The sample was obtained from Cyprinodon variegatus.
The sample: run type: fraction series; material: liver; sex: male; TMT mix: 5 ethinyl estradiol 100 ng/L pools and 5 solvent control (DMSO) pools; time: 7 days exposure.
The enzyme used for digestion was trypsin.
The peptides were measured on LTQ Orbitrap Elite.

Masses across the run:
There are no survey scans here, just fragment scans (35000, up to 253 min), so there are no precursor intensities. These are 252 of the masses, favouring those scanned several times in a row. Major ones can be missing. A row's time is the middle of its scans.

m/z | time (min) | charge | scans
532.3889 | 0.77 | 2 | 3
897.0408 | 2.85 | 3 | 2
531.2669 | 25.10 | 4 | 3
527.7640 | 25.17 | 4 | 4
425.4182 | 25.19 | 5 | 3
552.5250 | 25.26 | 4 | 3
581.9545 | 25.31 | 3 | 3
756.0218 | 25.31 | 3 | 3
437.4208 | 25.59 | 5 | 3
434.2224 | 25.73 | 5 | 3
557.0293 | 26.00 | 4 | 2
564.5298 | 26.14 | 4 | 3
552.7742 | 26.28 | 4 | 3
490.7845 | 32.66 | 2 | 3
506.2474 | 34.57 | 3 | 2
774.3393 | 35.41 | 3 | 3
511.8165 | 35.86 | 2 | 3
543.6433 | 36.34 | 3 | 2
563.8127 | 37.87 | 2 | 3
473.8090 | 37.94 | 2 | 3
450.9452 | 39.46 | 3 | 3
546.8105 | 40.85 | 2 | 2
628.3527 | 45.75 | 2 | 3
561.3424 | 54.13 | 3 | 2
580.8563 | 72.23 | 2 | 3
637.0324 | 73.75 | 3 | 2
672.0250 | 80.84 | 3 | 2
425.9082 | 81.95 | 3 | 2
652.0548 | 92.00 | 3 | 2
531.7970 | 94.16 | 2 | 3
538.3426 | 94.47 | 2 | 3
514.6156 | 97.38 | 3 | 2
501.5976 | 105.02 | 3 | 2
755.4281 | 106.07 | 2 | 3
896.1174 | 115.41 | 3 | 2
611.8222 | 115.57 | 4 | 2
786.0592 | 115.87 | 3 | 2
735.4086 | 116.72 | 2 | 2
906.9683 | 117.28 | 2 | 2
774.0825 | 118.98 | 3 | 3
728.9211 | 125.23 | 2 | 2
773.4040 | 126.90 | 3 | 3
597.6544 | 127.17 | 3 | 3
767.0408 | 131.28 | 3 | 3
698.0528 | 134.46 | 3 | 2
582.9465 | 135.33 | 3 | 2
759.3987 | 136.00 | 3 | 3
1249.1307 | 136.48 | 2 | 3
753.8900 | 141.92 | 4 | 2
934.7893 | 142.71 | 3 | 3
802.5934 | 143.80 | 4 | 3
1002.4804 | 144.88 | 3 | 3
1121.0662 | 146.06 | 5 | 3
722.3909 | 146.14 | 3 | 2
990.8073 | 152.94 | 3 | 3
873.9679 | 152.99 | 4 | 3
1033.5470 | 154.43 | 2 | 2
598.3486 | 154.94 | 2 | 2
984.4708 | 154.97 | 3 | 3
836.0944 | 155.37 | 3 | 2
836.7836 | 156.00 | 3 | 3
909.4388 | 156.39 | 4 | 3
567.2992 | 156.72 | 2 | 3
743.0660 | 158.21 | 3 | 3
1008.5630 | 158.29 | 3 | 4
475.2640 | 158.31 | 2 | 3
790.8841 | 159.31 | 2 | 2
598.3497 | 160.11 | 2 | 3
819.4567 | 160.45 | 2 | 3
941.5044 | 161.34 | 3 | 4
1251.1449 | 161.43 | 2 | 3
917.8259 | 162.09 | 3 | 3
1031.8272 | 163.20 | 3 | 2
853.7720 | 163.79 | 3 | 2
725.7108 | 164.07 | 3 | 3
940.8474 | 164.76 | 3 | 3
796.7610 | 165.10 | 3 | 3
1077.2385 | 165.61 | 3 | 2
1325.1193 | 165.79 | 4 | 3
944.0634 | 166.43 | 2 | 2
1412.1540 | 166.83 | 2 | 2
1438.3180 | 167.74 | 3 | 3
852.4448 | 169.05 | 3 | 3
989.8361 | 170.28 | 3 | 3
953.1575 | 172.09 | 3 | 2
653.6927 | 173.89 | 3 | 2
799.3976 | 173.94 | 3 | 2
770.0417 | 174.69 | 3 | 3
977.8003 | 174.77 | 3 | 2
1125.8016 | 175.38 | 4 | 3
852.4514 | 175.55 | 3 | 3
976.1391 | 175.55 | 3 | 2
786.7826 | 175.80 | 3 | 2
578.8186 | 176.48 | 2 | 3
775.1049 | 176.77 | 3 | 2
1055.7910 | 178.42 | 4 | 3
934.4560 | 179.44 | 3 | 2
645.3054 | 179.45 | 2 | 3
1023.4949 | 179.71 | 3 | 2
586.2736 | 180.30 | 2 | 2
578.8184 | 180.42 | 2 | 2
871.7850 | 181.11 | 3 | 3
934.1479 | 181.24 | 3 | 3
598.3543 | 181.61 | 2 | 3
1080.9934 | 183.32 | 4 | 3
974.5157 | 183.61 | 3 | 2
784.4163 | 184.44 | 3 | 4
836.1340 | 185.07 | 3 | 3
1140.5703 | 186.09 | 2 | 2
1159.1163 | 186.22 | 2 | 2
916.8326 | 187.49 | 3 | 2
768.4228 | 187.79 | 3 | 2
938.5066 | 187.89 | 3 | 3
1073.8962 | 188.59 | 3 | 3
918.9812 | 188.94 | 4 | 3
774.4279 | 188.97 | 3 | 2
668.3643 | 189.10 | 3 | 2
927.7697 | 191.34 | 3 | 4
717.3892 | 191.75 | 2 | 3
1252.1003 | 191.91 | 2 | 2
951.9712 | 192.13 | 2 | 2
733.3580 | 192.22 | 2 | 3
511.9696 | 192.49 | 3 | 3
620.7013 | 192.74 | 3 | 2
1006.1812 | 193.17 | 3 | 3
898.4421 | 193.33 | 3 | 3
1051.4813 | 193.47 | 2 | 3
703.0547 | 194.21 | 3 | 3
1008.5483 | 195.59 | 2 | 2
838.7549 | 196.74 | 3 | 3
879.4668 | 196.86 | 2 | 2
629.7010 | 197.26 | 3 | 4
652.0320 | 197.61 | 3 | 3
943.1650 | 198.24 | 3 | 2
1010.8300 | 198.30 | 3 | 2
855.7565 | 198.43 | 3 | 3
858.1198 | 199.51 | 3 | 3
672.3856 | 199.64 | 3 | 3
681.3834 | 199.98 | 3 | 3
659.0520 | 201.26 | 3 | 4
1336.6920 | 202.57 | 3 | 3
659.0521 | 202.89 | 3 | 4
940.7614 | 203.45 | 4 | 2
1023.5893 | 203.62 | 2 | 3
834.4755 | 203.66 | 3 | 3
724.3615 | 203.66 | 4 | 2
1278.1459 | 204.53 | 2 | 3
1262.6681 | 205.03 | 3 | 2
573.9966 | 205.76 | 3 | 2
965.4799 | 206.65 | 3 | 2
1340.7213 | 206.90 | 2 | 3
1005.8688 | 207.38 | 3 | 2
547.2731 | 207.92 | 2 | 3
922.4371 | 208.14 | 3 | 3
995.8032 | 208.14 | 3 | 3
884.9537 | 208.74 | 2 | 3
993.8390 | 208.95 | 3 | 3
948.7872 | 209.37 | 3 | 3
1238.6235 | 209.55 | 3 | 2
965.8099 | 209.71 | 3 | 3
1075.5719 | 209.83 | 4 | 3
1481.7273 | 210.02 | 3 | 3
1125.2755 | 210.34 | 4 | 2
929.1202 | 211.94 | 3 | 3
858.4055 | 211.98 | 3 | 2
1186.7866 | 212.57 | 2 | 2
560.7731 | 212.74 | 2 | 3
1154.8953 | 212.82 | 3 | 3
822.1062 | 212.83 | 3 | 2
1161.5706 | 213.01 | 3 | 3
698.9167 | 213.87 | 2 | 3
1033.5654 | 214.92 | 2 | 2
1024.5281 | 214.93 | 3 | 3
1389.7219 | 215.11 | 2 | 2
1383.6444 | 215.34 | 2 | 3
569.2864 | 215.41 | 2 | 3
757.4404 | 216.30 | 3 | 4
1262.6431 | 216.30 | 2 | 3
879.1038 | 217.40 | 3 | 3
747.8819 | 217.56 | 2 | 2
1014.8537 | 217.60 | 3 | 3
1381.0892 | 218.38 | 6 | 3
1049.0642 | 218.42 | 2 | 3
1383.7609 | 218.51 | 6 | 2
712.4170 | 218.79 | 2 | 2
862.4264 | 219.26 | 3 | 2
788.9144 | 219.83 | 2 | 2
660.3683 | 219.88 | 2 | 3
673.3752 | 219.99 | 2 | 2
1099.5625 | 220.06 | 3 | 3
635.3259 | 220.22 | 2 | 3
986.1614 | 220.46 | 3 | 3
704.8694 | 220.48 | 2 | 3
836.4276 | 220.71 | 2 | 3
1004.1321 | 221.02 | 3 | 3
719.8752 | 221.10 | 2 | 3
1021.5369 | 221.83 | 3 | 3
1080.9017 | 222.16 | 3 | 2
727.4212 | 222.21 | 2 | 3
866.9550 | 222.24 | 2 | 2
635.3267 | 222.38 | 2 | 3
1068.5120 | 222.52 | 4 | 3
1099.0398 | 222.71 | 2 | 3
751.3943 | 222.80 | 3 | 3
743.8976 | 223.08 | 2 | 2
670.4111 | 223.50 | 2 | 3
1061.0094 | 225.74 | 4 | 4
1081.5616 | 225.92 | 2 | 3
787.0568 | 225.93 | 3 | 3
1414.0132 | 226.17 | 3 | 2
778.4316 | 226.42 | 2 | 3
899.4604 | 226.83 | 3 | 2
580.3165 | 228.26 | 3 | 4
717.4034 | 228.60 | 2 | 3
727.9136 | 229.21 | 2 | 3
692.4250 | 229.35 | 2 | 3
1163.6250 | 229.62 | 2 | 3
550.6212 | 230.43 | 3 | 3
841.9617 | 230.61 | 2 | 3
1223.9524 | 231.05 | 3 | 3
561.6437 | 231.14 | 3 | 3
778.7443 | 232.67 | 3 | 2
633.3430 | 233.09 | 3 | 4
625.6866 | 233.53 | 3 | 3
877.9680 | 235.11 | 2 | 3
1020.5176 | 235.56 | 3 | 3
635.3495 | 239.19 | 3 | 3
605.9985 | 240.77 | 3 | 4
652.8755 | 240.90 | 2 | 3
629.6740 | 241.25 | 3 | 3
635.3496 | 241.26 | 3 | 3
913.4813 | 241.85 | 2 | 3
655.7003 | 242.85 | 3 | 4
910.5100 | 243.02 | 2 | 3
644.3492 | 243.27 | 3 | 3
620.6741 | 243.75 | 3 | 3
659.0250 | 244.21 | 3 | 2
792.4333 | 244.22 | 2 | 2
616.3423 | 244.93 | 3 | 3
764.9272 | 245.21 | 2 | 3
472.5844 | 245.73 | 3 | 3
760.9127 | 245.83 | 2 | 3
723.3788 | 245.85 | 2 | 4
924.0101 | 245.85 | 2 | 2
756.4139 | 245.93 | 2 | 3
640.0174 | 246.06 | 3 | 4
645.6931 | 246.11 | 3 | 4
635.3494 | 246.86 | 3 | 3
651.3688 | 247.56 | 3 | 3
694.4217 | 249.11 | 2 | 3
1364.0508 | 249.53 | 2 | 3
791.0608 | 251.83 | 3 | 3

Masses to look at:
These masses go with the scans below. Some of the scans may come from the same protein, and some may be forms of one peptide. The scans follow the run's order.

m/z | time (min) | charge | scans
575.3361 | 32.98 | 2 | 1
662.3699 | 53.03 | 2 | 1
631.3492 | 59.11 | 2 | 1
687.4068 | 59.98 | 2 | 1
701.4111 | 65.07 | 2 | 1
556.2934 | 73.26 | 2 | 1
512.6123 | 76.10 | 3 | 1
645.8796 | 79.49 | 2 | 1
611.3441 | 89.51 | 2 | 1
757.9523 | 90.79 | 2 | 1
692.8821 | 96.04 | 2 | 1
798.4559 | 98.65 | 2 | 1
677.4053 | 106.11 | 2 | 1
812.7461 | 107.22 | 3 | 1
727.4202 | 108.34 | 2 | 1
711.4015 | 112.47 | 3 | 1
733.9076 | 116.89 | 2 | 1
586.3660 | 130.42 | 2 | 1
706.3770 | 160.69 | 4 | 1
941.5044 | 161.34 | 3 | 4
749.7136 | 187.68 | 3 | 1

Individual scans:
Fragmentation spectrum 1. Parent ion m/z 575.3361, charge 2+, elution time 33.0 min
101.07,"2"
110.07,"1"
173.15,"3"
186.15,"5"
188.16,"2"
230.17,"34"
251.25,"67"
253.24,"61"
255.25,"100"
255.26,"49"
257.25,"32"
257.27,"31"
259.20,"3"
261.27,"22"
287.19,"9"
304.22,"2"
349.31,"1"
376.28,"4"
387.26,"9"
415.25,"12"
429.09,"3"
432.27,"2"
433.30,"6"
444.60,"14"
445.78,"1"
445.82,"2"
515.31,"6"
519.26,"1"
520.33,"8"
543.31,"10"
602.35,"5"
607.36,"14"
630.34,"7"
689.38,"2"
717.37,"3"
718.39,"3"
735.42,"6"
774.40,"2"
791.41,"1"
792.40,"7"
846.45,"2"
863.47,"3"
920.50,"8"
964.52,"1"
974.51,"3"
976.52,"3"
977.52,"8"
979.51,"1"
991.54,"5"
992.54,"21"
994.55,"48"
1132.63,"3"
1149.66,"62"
Top hit: (+229.16)-GQQSSGK(+229.16)
Assignment confidence: strong, 90%
Source protein: 26S proteasome non-ATPase regulatory subunit 2 (A0A3Q2CFX6)
Fragment annotation: {"y1": 376.28, "y2": 433.30, "y3": 520.33, "y4": 607.36, "y5": 735.42, "y6": 863.47, "b1": 287.19, "b2": 415.25, "b3": 543.31, "b4": 630.34, "b5": 717.37, "b6": 774.40, "y5-NH3": 718.39, "y6-NH3": 846.45, "a1": 259.20, "a2": 387.26, "a3": 515.31, "a4": 602.35, "a5": 689.38, "prec": 1149.66, "imm Q": 101.07, "cleaved tag": 230.17}

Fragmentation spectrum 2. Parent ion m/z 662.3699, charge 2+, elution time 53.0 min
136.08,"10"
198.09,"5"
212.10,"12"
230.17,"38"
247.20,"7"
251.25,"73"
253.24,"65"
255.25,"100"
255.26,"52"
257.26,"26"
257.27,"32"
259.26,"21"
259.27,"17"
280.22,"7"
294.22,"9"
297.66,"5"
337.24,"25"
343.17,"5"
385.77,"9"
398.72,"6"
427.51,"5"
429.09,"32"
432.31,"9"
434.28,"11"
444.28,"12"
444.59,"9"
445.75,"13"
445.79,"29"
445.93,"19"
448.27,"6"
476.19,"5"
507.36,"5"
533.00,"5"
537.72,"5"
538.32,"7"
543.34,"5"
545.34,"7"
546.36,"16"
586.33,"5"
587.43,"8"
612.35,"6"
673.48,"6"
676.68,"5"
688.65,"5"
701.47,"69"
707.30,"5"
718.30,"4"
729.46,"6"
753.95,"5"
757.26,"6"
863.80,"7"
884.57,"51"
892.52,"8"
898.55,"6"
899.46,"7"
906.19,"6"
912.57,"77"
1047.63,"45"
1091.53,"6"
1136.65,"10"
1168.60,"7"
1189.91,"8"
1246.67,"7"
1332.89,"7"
Top hit: (+229.16)-K(+229.16)NPNYET
Assignment confidence: moderate, 75%
Source protein: 26S proteasome non-ATPase regulatory subunit 2 (A0A3Q2CFX6), if the peptide is right
Fragment annotation: {"b1": 587.43, "b2": 701.47, "b4": 912.57, "b5^2": 538.32, "b4-NH3^2": 448.27, "a2": 673.48, "a4": 884.57, "imm Y": 136.08, "cleaved tag": 230.17}

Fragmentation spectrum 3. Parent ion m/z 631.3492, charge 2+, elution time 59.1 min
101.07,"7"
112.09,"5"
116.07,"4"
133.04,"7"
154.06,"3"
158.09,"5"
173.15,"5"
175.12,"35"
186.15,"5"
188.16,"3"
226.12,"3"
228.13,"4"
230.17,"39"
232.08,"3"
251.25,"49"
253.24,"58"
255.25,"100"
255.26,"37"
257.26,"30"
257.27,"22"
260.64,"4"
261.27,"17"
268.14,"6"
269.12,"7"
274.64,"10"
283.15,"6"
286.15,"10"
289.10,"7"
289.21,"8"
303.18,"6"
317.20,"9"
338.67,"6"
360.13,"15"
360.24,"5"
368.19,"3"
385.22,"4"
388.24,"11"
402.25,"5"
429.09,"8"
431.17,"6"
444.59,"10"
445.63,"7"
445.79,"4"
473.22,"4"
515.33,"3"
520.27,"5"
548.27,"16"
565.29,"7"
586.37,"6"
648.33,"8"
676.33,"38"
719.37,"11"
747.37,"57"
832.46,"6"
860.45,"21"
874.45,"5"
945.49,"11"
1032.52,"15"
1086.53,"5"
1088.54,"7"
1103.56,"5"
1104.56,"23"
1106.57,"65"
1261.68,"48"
Top hit: (+229.16)-SAC(+57.02)QALVQR
Assignment confidence: very strong, 99%
Source protein: Tetratricopeptide repeat protein 36 (A0A3Q2FQW4)
Fragment annotation: {"y1": 175.12, "y2": 303.18, "y3": 402.25, "y4": 515.33, "y5": 586.37, "y7": 874.45, "y8": 945.49, "b1": 317.20, "b2": 388.24, "b3": 548.27, "b4": 676.33, "b5": 747.37, "b6": 860.45, "y1-NH3": 158.09, "y2-NH3": 286.15, "y3-NH3": 385.22, "a1": 289.21, "a2": 360.24, "a3": 520.27, "a4": 648.33, "a5": 719.37, "a6": 832.46, "prec": 1261.68, "AC(+57.02)Q internal": 360.13, "AC(+57.02)QA internal": 431.17, "C(+57.02)QAL internal": 473.22, "imm Q": 101.07, "imm R-NH3": 112.09, "imm C(cam)": 133.04, "cleaved tag": 230.17}

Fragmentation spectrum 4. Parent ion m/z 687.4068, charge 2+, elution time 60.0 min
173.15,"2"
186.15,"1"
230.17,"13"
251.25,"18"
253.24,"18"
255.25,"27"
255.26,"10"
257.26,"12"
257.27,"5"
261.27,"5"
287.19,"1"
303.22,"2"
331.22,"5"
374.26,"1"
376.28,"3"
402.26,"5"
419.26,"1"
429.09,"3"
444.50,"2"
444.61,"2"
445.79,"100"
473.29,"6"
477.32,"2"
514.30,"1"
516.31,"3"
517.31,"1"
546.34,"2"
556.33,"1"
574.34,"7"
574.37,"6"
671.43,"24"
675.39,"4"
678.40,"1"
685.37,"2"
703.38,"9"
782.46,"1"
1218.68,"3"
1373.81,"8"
Top hit: (+229.16)-TAATEPPTK(+229.16)
Assignment confidence: very strong, 99%
Source protein: UDP-glucose 6-dehydrogenase (A0A3Q2DVF3)
Fragment annotation: {"y1": 376.28, "y2": 477.32, "y4": 671.43, "b1": 331.22, "b2": 402.26, "b3": 473.29, "b4": 574.34, "b5": 703.38, "y5-H2O": 782.46, "b4-H2O": 556.33, "b5-H2O": 685.37, "a1": 303.22, "a2": 374.26, "a4": 546.34, "a5": 675.39, "prec-H2O^2": 678.40, "cleaved tag": 230.17}

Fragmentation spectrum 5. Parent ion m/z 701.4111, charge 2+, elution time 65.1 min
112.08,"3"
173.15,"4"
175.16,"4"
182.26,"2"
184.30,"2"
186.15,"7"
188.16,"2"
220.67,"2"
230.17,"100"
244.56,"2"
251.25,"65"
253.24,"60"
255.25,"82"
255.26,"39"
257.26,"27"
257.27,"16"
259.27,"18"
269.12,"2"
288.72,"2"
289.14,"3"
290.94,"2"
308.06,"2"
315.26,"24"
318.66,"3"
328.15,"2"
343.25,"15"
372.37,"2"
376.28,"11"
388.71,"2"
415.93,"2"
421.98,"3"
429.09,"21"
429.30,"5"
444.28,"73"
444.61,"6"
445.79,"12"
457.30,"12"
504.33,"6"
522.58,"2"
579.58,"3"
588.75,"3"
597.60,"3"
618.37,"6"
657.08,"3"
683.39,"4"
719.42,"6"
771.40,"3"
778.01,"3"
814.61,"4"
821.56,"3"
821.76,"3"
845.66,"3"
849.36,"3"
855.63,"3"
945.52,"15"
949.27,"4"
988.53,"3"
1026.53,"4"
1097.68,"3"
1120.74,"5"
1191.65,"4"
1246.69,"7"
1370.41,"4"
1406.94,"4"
Top hit: (+229.16)-INPETNQK(+229.16)
Assignment confidence: strong, 90%
Source protein: mitogen-activated protein kinase kinase (A0A3Q2D6F7)
Fragment annotation: {"y1": 376.28, "y2": 504.33, "y3": 618.37, "y4": 719.42, "y6": 945.52, "b1": 343.25, "b2": 457.30, "b4": 683.39, "b7": 1026.53, "a1": 315.26, "a2": 429.30, "cleaved tag": 230.17}

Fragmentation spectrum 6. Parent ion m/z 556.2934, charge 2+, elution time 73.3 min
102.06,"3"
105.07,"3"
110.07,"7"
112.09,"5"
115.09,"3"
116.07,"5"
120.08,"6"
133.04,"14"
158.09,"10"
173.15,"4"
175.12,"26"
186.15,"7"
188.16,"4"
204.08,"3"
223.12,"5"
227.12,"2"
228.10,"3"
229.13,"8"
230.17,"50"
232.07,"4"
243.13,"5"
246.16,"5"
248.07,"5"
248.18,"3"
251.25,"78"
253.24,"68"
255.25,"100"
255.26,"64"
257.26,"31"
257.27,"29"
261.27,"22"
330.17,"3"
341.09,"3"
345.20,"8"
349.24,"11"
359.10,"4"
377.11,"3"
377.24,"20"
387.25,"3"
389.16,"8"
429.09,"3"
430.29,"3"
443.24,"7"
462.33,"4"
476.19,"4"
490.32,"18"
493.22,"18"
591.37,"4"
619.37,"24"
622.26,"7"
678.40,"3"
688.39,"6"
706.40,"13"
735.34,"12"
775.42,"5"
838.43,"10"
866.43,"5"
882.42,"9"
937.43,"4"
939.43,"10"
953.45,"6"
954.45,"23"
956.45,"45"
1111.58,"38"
Top hit: (+229.16)-FIESC(+57.02)AR
Assignment confidence: very strong, 99%
Source protein: UDP-glucose 6-dehydrogenase (A0A3Q2DVF3)
Fragment annotation: {"y1": 175.12, "y2": 246.16, "y4": 493.22, "y5": 622.26, "y6": 735.34, "b1": 377.24, "b2": 490.32, "b3": 619.37, "b4": 706.40, "b5": 866.43, "y1-NH3": 158.09, "y2-NH3": 229.13, "y3-NH3": 389.16, "y4-NH3": 476.19, "b4-H2O": 688.39, "a1": 349.24, "a2": 462.33, "a3": 591.37, "a4": 678.40, "a5": 838.43, "prec": 1111.58, "IES internal": 330.17, "ESC(+57.02)-H2O internal": 359.10, "ESC(+57.02) internal": 377.11, "imm E": 102.06, "imm R-NH3": 112.09, "imm F": 120.08, "imm C(cam)": 133.04, "cleaved tag": 230.17}

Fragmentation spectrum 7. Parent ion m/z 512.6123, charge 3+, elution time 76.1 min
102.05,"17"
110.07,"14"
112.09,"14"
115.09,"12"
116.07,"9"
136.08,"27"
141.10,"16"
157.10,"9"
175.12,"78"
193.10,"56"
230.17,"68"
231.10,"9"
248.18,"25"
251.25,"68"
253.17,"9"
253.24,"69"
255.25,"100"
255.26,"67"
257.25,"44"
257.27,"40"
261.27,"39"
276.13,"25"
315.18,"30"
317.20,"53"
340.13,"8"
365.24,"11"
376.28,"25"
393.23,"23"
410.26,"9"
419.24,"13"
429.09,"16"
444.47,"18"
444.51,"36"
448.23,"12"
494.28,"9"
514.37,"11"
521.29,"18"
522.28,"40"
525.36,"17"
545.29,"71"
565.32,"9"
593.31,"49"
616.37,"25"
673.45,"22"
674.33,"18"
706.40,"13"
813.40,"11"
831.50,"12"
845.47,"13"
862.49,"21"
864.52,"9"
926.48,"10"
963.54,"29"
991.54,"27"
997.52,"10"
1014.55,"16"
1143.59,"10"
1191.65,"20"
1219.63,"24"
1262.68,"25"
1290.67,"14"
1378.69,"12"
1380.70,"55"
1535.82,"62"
Top hit: (+229.16)-YEALREPMAAR
Assignment confidence: very strong, 99%
Source protein: Uncharacterized protein (A0A3Q2CL53)
Fragment annotation: {"y1": 175.12, "y4": 448.23, "y5": 545.29, "y6": 674.33, "y8^3": 315.18, "y9": 1014.55, "y10": 1143.59, "b1": 393.23, "b2": 522.28, "b3": 593.31, "b4": 706.40, "b5": 862.49, "b6": 991.54, "b8": 1219.63, "b9": 1290.67, "y7-NH3": 813.40, "y8-NH3": 926.48, "y9-NH3": 997.52, "b5-NH3": 845.47, "a1": 365.24, "a2": 494.28, "a3": 565.32, "a6": 963.54, "a8": 1191.65, "a9": 1262.68, "prec": 1535.82, "imm E": 102.05, "imm R-NH3": 112.09, "imm Y": 136.08, "cleaved tag": 230.17}

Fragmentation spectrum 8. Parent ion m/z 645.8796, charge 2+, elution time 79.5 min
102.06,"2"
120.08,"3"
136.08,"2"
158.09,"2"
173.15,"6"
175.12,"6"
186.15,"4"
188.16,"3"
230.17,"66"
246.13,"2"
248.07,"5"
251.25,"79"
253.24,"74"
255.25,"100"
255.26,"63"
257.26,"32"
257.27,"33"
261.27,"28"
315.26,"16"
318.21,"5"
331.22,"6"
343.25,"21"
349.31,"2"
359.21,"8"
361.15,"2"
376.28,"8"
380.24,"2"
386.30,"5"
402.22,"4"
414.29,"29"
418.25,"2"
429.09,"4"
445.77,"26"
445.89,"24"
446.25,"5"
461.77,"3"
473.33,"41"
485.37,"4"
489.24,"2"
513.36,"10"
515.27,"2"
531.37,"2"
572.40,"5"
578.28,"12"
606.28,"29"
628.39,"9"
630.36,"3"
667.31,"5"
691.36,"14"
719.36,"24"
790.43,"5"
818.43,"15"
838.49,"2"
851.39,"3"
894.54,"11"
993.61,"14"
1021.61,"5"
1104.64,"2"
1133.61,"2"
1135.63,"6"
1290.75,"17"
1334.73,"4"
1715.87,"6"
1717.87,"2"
Top hit: (+229.16)-ESC(+57.02)IVPK(+229.16)
Assignment confidence: very strong, 99%
Source protein: Prothrombin (A0A3Q2CDX6)
Fragment annotation: {"y1": 376.28, "y2": 473.33, "y3": 572.40, "b1": 359.21, "b2": 446.25, "b3": 606.28, "b4": 719.36, "b5": 818.43, "a1": 331.22, "a2": 418.25, "a3": 578.28, "a4": 691.36, "a5": 790.43, "prec": 1290.75, "imm E": 102.06, "cleaved tag": 230.17}

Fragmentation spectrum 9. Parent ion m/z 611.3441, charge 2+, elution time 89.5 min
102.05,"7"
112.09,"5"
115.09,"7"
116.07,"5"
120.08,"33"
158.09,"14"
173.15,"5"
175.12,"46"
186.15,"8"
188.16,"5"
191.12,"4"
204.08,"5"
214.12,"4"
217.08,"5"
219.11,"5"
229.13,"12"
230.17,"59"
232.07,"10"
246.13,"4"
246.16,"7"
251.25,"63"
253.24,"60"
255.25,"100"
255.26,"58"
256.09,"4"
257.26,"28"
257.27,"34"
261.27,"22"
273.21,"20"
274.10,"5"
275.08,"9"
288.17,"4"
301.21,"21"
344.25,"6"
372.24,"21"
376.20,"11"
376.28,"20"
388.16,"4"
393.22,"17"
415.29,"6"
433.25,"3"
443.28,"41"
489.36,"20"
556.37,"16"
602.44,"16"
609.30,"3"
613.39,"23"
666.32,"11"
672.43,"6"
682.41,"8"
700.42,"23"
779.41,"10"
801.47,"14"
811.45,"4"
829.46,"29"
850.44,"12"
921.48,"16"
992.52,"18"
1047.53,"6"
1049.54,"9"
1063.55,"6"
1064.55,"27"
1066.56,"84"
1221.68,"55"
Top hit: (+229.16)-AAALGSEFAR
Assignment confidence: very strong, 99%
Source protein: Tetratricopeptide repeat protein 36 (A0A3Q2FQW4)
Fragment annotation: {"y1": 175.12, "y2": 246.16, "y3": 393.22, "y5": 609.30, "y6": 666.32, "y7": 779.41, "y8": 850.44, "y9": 921.48, "b1": 301.21, "b2": 372.24, "b3": 443.28, "b4": 556.37, "b5": 613.39, "b6": 700.42, "b7": 829.46, "y1-NH3": 158.09, "y2-NH3": 229.13, "y3-NH3": 376.20, "b6-H2O": 682.41, "b7-H2O": 811.45, "a1": 273.21, "a2": 344.25, "a3": 415.29, "a6": 672.43, "a7": 801.47, "prec": 1221.68, "GSE-H2O internal": 256.09, "GSE internal": 274.10, "imm E": 102.05, "imm R-NH3": 112.09, "imm F": 120.08, "cleaved tag": 230.17}

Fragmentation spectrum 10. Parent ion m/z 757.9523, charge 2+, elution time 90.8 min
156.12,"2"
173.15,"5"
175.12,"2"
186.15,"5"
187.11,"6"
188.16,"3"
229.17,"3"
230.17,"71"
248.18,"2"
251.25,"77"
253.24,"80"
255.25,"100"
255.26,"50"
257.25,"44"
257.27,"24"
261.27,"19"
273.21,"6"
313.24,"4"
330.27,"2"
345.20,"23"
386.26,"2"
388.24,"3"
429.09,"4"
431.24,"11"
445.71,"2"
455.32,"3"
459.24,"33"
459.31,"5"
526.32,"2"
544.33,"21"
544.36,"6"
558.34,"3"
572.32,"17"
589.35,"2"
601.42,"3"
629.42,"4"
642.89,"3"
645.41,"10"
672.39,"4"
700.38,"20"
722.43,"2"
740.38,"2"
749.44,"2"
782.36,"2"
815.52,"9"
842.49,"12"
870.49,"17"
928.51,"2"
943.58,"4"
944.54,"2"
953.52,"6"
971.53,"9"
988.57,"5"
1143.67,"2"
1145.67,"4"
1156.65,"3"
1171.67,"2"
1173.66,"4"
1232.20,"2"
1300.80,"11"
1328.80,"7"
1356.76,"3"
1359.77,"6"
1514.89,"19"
Top hit: (+229.16)-DNIQGITK(+229.16)PA
Assignment confidence: very strong, 99%
Source protein: Histone H4 (A0A3Q2CYS5)
Fragment annotation: {"y2": 187.11, "y3": 544.36, "y4": 645.41, "y6": 815.52, "y7": 943.58, "b1": 345.20, "b2": 459.24, "b3": 572.32, "b4": 700.38, "b6": 870.49, "b7": 971.53, "b8": 1328.80, "b5-NH3": 740.38, "b7-H2O": 953.52, "a2": 431.24, "a3": 544.33, "a4": 672.39, "a6": 842.49, "a8": 1300.80, "prec-NH3^2": 749.44, "prec": 1514.89, "GITK(+229.16) internal": 629.42, "cleaved tag": 230.17}

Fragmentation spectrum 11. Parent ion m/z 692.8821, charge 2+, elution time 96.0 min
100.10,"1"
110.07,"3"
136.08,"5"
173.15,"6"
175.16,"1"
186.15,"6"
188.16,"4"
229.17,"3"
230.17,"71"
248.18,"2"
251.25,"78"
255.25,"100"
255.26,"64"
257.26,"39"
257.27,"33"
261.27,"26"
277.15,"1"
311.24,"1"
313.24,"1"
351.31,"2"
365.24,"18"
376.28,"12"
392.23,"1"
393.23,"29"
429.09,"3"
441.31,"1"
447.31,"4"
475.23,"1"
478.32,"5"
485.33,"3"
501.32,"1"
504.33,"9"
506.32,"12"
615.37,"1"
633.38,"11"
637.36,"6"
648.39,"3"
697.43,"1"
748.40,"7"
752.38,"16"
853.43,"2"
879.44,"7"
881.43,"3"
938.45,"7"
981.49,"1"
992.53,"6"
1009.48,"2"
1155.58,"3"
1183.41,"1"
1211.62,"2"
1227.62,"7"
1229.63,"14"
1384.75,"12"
Top hit: (+229.16)-YLMDEGAK(+229.16)
Assignment confidence: very strong, 99%
Source protein: UDP-glucose 6-dehydrogenase (A0A3Q2DVF3)
Fragment annotation: {"y1": 376.28, "y2": 447.31, "y3": 504.33, "y4": 633.38, "y5": 748.40, "y6": 879.44, "y7": 992.53, "b1": 393.23, "b2": 506.32, "b3": 637.36, "b4": 752.38, "b5": 881.43, "b6": 938.45, "b7": 1009.48, "y4-H2O": 615.37, "a1": 365.24, "a2": 478.32, "a5": 853.43, "a7": 981.49, "prec": 1384.75, "imm Y": 136.08, "cleaved tag": 230.17}

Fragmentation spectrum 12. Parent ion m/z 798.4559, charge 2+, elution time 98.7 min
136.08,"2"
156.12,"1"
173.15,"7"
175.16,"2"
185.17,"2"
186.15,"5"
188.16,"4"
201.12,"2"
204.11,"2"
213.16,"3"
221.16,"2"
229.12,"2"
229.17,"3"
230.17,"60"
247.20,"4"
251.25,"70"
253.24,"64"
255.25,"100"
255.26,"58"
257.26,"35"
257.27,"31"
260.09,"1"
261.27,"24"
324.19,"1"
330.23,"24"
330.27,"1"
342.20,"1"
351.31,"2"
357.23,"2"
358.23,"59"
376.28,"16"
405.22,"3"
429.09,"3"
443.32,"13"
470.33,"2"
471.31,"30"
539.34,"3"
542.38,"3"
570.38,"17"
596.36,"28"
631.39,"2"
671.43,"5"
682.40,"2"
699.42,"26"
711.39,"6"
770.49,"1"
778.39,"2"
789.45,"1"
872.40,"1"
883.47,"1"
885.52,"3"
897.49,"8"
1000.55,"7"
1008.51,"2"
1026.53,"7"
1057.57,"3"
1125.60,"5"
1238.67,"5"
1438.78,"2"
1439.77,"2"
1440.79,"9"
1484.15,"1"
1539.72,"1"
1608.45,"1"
Top hit: (+229.16)-QIVEVSDGYK(+229.16)
Assignment confidence: very strong, 99%
Source protein: UDP-glucose 6-dehydrogenase (A0A3Q2DVF3)
Fragment annotation: {"y1": 376.28, "y2": 539.34, "y3": 596.36, "y4": 711.39, "y6": 897.49, "y7": 1026.53, "y8": 1125.60, "b1": 358.23, "b2": 471.31, "b3": 570.38, "b4": 699.42, "b6": 885.52, "b7": 1000.55, "b8": 1057.57, "y7-H2O": 1008.51, "b4-NH3": 682.40, "a1": 330.23, "a2": 443.32, "a3": 542.38, "a4": 671.43, "prec-H2O^2": 789.45, "SDG internal": 260.09, "IVE-H2O internal": 324.19, "IVE internal": 342.20, "imm Y": 136.08, "cleaved tag": 230.17}

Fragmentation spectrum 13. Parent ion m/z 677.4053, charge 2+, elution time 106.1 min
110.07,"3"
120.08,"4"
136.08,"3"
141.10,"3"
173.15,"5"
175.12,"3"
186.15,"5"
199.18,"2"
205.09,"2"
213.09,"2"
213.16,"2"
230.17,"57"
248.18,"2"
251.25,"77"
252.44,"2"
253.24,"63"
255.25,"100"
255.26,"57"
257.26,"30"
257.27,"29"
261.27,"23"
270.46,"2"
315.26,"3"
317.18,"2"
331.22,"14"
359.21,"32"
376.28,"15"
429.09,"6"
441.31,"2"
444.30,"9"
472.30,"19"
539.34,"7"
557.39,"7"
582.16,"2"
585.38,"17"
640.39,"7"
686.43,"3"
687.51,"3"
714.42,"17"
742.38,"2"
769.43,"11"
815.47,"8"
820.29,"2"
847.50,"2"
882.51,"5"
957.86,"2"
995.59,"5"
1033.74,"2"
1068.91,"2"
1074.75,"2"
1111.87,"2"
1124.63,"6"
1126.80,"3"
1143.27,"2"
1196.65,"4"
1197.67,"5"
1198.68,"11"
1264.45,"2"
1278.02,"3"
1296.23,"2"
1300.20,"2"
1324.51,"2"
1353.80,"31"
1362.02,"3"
Top hit: (+229.16)-ELLETYK(+229.16)
Assignment confidence: strong, 90%
Source protein: Prothrombin (A0A3Q2CDX6)
Fragment annotation: {"y1": 376.28, "y2": 539.34, "y3": 640.39, "y4": 769.43, "y5": 882.51, "y6": 995.59, "b1": 359.21, "b2": 472.30, "b3": 585.38, "b4": 714.42, "b5": 815.47, "a1": 331.22, "a2": 444.30, "a3": 557.39, "a4": 686.43, "prec": 1353.80, "imm Y": 136.08, "cleaved tag": 230.17}

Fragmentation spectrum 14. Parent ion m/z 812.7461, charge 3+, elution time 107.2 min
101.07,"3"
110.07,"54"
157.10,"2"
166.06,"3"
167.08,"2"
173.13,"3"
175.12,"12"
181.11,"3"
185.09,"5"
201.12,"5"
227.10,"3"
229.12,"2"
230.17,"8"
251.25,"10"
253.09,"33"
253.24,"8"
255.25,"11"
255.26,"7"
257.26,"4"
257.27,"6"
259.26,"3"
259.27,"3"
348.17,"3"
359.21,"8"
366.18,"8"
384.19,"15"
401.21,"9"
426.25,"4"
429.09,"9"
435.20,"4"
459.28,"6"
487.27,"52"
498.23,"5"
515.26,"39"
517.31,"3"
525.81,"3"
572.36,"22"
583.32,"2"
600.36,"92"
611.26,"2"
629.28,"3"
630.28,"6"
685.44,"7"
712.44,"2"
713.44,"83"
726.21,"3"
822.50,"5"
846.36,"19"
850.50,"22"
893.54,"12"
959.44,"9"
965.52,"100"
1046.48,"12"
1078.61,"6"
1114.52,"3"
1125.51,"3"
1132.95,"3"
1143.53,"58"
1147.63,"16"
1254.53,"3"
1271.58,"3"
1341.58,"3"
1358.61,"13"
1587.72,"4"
Top hit: (+229.16)-EQIIHDLSQPSISEDNPER
Assignment confidence: very strong, 99%
Source protein: UDP-glucose 6-dehydrogenase (A0A3Q2DVF3)
Fragment annotation: {"y1": 175.12, "y3": 401.21, "y4": 515.26, "y5": 630.28, "y7": 846.36, "y8": 959.44, "y9": 1046.48, "y10": 1143.53, "y11": 1271.58, "y12": 1358.61, "b1": 359.21, "b2": 487.27, "b3": 600.36, "b4": 713.44, "b5": 850.50, "b6": 965.52, "b7": 1078.61, "b8^2": 583.32, "y3-NH3": 384.19, "y4-NH3": 498.23, "y10-H2O": 1125.51, "y12-NH3": 1341.58, "b8-H2O": 1147.63, "a2": 459.28, "a3": 572.36, "a4": 685.44, "a5": 822.50, "PS-CO internal": 157.10, "PS-H2O internal": 167.08, "LS-CO internal": 173.13, "PS internal": 185.09, "LS internal": 201.12, "PE internal": 227.10, "DL internal": 229.12, "HD internal": 253.09, "IHD internal": 366.18, "PSISED internal": 629.28, "imm Q": 101.07, "imm H": 110.07, "cleaved tag": 230.17}

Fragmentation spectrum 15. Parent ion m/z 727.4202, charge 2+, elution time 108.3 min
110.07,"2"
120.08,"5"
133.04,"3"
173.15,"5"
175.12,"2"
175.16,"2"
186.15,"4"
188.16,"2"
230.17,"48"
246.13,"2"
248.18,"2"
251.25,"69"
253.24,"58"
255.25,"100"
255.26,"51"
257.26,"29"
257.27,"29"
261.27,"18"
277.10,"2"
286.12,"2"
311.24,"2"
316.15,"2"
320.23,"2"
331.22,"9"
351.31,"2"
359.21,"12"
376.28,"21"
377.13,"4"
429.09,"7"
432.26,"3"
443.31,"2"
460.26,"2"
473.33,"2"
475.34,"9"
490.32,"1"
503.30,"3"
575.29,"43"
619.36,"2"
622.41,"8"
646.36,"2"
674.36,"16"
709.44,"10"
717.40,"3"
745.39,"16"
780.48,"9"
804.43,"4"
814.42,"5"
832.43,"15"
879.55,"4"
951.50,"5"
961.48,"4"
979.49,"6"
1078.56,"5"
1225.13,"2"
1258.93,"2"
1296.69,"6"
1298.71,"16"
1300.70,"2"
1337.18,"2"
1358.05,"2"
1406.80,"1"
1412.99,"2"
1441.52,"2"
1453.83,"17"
Top hit: (+229.16)-ETDVASFVK(+229.16)
Assignment confidence: very strong, 99%
Source protein: mitogen-activated protein kinase kinase (A0A3Q2D6F7)
Fragment annotation: {"y1": 376.28, "y2": 475.34, "y3": 622.41, "y4": 709.44, "y5": 780.48, "y6": 879.55, "b1": 359.21, "b2": 460.26, "b3": 575.29, "b4": 674.36, "b5": 745.39, "b6": 832.43, "b7": 979.49, "b8": 1078.56, "b6-H2O": 814.42, "b7-H2O": 961.48, "a1": 331.22, "a2": 432.26, "a4": 646.36, "a5": 717.40, "a6": 804.43, "a7": 951.50, "prec": 1453.83, "TDV internal": 316.15, "imm F": 120.08, "cleaved tag": 230.17}

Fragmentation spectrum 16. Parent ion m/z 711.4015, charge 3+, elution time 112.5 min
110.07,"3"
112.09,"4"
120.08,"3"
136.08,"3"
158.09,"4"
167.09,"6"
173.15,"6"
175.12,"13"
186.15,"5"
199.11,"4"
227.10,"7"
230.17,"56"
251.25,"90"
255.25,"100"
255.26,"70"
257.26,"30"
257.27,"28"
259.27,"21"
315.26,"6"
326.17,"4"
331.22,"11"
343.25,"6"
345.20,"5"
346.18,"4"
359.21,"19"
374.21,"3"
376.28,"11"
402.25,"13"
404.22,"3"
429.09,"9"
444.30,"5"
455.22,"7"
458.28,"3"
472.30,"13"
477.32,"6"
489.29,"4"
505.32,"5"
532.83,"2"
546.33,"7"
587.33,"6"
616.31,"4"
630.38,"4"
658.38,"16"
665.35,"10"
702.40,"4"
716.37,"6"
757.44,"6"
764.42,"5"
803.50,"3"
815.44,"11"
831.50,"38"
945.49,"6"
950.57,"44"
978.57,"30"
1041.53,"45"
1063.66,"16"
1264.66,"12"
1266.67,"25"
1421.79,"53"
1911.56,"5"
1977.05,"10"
Top hit: (+229.16)-DK(+229.16)EFIPEVELQGNR
Assignment confidence: strong, 90%
Source protein: Prothrombin (A0A3Q2CDX6)
Fragment annotation: {"y1": 175.12, "y3": 346.18, "y5": 587.33, "y6": 716.37, "y7": 815.44, "y9": 1041.53, "b1": 345.20, "b3": 831.50, "b4": 978.57, "b5^2": 546.33, "y1-NH3": 158.09, "a3": 803.50, "a4": 950.57, "imm R-NH3": 112.09, "imm F": 120.08, "cleaved tag": 230.17}

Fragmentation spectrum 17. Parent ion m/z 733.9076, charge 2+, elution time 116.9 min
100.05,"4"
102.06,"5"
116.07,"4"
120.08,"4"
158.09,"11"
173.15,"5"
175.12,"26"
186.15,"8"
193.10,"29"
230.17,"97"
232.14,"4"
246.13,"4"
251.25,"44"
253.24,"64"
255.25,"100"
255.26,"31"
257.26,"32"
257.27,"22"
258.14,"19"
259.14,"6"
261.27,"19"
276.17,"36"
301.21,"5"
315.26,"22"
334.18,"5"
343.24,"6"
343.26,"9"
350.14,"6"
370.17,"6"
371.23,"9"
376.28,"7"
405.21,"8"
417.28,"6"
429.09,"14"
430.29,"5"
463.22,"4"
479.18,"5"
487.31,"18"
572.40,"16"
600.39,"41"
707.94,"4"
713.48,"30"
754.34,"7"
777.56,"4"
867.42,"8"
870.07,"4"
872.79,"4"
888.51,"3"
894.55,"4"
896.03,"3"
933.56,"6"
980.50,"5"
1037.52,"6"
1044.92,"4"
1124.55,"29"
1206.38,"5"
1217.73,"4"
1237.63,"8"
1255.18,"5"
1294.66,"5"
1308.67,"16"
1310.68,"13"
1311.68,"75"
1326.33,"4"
Top hit: (+229.16)-ISGLIYE(+57.02)ETR
Assignment confidence: weak, 50%
Source protein: Histone H4 (A0A3Q2CYS5), if the peptide is right
Fragment annotation: {"y1": 175.12, "y2": 276.17, "y3": 405.21, "y5": 754.34, "y6": 867.42, "y7": 980.50, "y8": 1037.52, "y9": 1124.55, "b1": 343.26, "b2": 430.29, "b3": 487.31, "b4": 600.39, "b5": 713.48, "y1-NH3": 158.09, "y2-NH3": 259.14, "a1": 315.26, "a4": 572.40, "SGL internal": 258.14, "SGLI internal": 371.23, "IYE(+57.02) internal": 463.22, "YE(+57.02)E internal": 479.18, "imm E": 102.06, "cleaved tag": 230.17}

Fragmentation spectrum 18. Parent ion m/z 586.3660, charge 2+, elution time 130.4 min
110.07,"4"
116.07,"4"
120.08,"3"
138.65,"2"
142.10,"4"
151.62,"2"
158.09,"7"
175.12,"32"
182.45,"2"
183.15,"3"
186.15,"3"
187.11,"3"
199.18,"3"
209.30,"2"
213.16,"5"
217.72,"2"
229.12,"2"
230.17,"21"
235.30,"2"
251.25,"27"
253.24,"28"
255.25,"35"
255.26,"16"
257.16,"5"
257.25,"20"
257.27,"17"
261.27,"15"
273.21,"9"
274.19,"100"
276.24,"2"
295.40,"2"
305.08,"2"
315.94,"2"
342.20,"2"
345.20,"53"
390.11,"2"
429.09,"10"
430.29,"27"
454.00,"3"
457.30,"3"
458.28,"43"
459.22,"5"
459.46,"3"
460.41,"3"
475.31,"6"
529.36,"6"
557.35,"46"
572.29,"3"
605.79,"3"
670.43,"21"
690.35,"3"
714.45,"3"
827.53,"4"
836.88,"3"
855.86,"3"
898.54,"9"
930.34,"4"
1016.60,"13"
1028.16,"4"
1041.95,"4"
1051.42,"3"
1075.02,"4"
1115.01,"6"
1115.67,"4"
Top hit: (+229.16)-DLVLIDVR
Assignment confidence: very strong, 98%
Source protein: Thiosulfate sulfurtransferase like domain containing 1 (A0A3Q2E2L6)
Fragment annotation: {"y1": 175.12, "y2": 274.19, "y6": 714.45, "y7": 827.53, "b1": 345.20, "b2": 458.28, "b3": 557.35, "b4": 670.43, "b6": 898.54, "y1-NH3": 158.09, "y2-NH3": 257.16, "a2": 430.29, "a3": 529.36, "LV internal": 213.16, "ID internal": 229.12, "LID internal": 342.20, "cleaved tag": 230.17}

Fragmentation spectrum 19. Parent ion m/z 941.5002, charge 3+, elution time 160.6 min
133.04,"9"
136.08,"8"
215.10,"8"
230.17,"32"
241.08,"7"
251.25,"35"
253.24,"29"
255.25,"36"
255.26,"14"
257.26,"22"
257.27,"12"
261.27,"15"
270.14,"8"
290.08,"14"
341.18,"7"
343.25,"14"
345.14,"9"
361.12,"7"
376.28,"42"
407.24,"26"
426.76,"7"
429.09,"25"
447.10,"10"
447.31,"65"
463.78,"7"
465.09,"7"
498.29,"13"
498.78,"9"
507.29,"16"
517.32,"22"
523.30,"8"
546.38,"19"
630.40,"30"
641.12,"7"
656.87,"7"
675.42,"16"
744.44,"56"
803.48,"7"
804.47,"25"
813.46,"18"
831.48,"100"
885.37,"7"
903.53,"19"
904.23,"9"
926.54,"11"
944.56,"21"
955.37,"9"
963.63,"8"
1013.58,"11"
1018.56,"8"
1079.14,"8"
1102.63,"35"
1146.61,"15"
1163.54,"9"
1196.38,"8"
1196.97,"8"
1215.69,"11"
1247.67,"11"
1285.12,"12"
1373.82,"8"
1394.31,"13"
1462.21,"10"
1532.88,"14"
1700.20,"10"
Top hit: (+229.16)-ISSINSISALC(+57.02)EATGADVEEVAK(+229.16)
Assignment confidence: very strong, 99%
Source protein: UDP-glucose 6-dehydrogenase (A0A3Q2DVF3)
Fragment annotation: {"y1": 376.28, "y2": 447.31, "y3": 546.38, "y4": 675.42, "y5": 804.47, "y6": 903.53, "y7": 1018.56, "y9": 1146.61, "y10": 1247.67, "b1": 343.25, "b3": 517.32, "b4": 630.40, "b5": 744.44, "b6": 831.48, "b7": 944.56, "b9": 1102.63, "b6-H2O": 813.46, "b7-H2O": 926.54, "b8-H2O": 1013.58, "a6": 803.48, "DV internal": 215.10, "C(+57.02)E internal": 290.08, "TGAD internal": 345.14, "C(+57.02)EA internal": 361.12, "imm C(cam)": 133.04, "cleaved tag": 230.17}

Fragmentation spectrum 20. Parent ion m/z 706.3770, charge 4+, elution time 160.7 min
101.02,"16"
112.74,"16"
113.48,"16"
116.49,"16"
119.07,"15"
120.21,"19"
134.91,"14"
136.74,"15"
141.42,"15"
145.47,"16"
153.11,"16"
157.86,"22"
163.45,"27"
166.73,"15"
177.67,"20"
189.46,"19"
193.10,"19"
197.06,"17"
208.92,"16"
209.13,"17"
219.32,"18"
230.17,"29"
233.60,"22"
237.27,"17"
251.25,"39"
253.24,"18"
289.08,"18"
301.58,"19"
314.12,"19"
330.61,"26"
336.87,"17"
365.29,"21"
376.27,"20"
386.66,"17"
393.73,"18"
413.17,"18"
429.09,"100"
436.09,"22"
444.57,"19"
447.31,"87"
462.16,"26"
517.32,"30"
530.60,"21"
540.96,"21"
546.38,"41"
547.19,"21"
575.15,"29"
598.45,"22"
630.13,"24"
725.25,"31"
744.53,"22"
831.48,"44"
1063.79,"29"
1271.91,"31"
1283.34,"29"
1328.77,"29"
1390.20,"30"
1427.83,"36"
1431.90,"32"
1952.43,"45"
Same neutral mass as scan 19, at another charge and at about the same time. The peaks in common include scan 19's b3, b6, y1, y2 and y3.
Top hit: (+229.16)-ISSINSISALC(+57.02)EATGADVEEVAK(+229.16)
Assignment confidence: weak, 60%
Source protein: UDP-glucose 6-dehydrogenase (A0A3Q2DVF3), if the peptide is right
Fragment annotation: {"y1": 376.27, "y2": 447.31, "y3": 546.38, "b3": 517.32, "b6": 831.48, "y5-H2O^2": 393.73, "cleaved tag": 230.17}

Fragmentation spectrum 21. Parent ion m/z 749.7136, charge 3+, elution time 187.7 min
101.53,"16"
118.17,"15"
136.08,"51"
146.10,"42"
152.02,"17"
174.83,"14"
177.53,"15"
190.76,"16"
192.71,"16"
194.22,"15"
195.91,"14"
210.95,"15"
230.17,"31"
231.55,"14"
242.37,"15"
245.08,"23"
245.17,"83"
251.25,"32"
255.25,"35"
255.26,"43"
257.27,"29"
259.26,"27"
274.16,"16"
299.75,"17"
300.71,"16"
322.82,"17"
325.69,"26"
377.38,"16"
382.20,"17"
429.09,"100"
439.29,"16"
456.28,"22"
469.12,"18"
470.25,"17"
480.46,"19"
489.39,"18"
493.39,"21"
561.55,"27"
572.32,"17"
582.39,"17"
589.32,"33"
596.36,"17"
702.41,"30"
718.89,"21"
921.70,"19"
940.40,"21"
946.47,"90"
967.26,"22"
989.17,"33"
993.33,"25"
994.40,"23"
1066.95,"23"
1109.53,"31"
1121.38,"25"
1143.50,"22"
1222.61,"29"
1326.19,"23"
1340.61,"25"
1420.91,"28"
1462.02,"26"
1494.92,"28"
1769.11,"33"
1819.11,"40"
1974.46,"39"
Top hit: (+229.16)-LDMLEDYIDENAYGK(+229.16)
Assignment confidence: strong, 90%
Source protein: 26S proteasome non-ATPase regulatory subunit 2 (A0A3Q2CFX6)
Fragment annotation: {"y3": 596.36, "b3": 589.32, "b4": 702.41, "b6": 946.47, "b7": 1109.53, "b8": 1222.61, "y4-NH3^2": 325.69, "imm Y": 136.08, "cleaved tag": 230.17}

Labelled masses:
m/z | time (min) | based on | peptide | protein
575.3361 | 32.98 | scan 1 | (+229.16)-GQQSSGK(+229.16) | 26S proteasome non-ATPase regulatory subunit 2 (A0A3Q2CFX6)
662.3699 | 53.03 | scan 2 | (+229.16)-K(+229.16)NPNYET (uncertain) | 26S proteasome non-ATPase regulatory subunit 2 (A0A3Q2CFX6), if the peptide is right
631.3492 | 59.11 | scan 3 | (+229.16)-SAC(+57.02)QALVQR | Tetratricopeptide repeat protein 36 (A0A3Q2FQW4)
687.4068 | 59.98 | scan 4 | (+229.16)-TAATEPPTK(+229.16) | UDP-glucose 6-dehydrogenase (A0A3Q2DVF3)
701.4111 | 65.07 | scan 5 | (+229.16)-INPETNQK(+229.16) | mitogen-activated protein kinase kinase (A0A3Q2D6F7)
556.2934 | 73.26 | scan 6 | (+229.16)-FIESC(+57.02)AR | UDP-glucose 6-dehydrogenase (A0A3Q2DVF3)
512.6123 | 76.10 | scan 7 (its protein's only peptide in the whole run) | (+229.16)-YEALREPMAAR | Uncharacterized protein (A0A3Q2CL53) (rests on one peptide)
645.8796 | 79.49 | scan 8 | (+229.16)-ESC(+57.02)IVPK(+229.16) | Prothrombin (A0A3Q2CDX6)
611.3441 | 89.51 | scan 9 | (+229.16)-AAALGSEFAR | Tetratricopeptide repeat protein 36 (A0A3Q2FQW4)
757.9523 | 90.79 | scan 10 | (+229.16)-DNIQGITK(+229.16)PA | Histone H4 (A0A3Q2CYS5)
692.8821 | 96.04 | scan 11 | (+229.16)-YLMDEGAK(+229.16) | UDP-glucose 6-dehydrogenase (A0A3Q2DVF3)
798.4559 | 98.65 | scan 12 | (+229.16)-QIVEVSDGYK(+229.16) | UDP-glucose 6-dehydrogenase (A0A3Q2DVF3)
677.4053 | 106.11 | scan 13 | (+229.16)-ELLETYK(+229.16) | Prothrombin (A0A3Q2CDX6)
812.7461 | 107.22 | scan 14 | (+229.16)-EQIIHDLSQPSISEDNPER | UDP-glucose 6-dehydrogenase (A0A3Q2DVF3)
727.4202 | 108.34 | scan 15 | (+229.16)-ETDVASFVK(+229.16) | mitogen-activated protein kinase kinase (A0A3Q2D6F7)
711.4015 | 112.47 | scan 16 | (+229.16)-DK(+229.16)EFIPEVELQGNR | Prothrombin (A0A3Q2CDX6)
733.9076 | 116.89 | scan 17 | (+229.16)-ISGLIYE(+57.02)ETR (uncertain) | Histone H4 (A0A3Q2CYS5), if the peptide is right
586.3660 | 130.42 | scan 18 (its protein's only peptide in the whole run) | (+229.16)-DLVLIDVR | Thiosulfate sulfurtransferase like domain containing 1 (A0A3Q2E2L6) (rests on one peptide)
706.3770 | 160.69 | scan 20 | (+229.16)-ISSINSISALC(+57.02)EATGADVEEVAK(+229.16) (uncertain) | UDP-glucose 6-dehydrogenase (A0A3Q2DVF3), if the peptide is right
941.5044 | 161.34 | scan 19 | (+229.16)-ISSINSISALC(+57.02)EATGADVEEVAK(+229.16) | UDP-glucose 6-dehydrogenase (A0A3Q2DVF3)
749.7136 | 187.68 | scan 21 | (+229.16)-LDMLEDYIDENAYGK(+229.16) | 26S proteasome non-ATPase regulatory subunit 2 (A0A3Q2CFX6)

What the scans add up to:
- Scans 1 and 21: 2 peptides of 26S proteasome non-ATPase regulatory subunit 2 (A0A3Q2CFX6). These scans cover residues 25-31 and 210-224 of its 905 residues. Scan 2 may belong here too.
- Scans 3 and 9: 2 peptides of Tetratricopeptide repeat protein 36 (A0A3Q2FQW4). These scans cover residues 117-125 and 145-154 of its 187 residues.
- Scans 4, 6, 11, 12, 14 and 19: 6 peptides of UDP-glucose 6-dehydrogenase (A0A3Q2DVF3). These scans cover residues 108-124, 231-253, 356-363, 374-392 and 484-492 of its 496 residues. Scan 20 may belong here too.
- Scans 5 and 15: 2 peptides of mitogen-activated protein kinase kinase (A0A3Q2D6F7). These scans cover residues 249-256 and 345-353 of its 358 residues.
- Scans 8, 13 and 16: 3 peptides of Prothrombin (A0A3Q2CDX6). These scans cover residues 186-192, 247-260 and 350-356 of its 620 residues.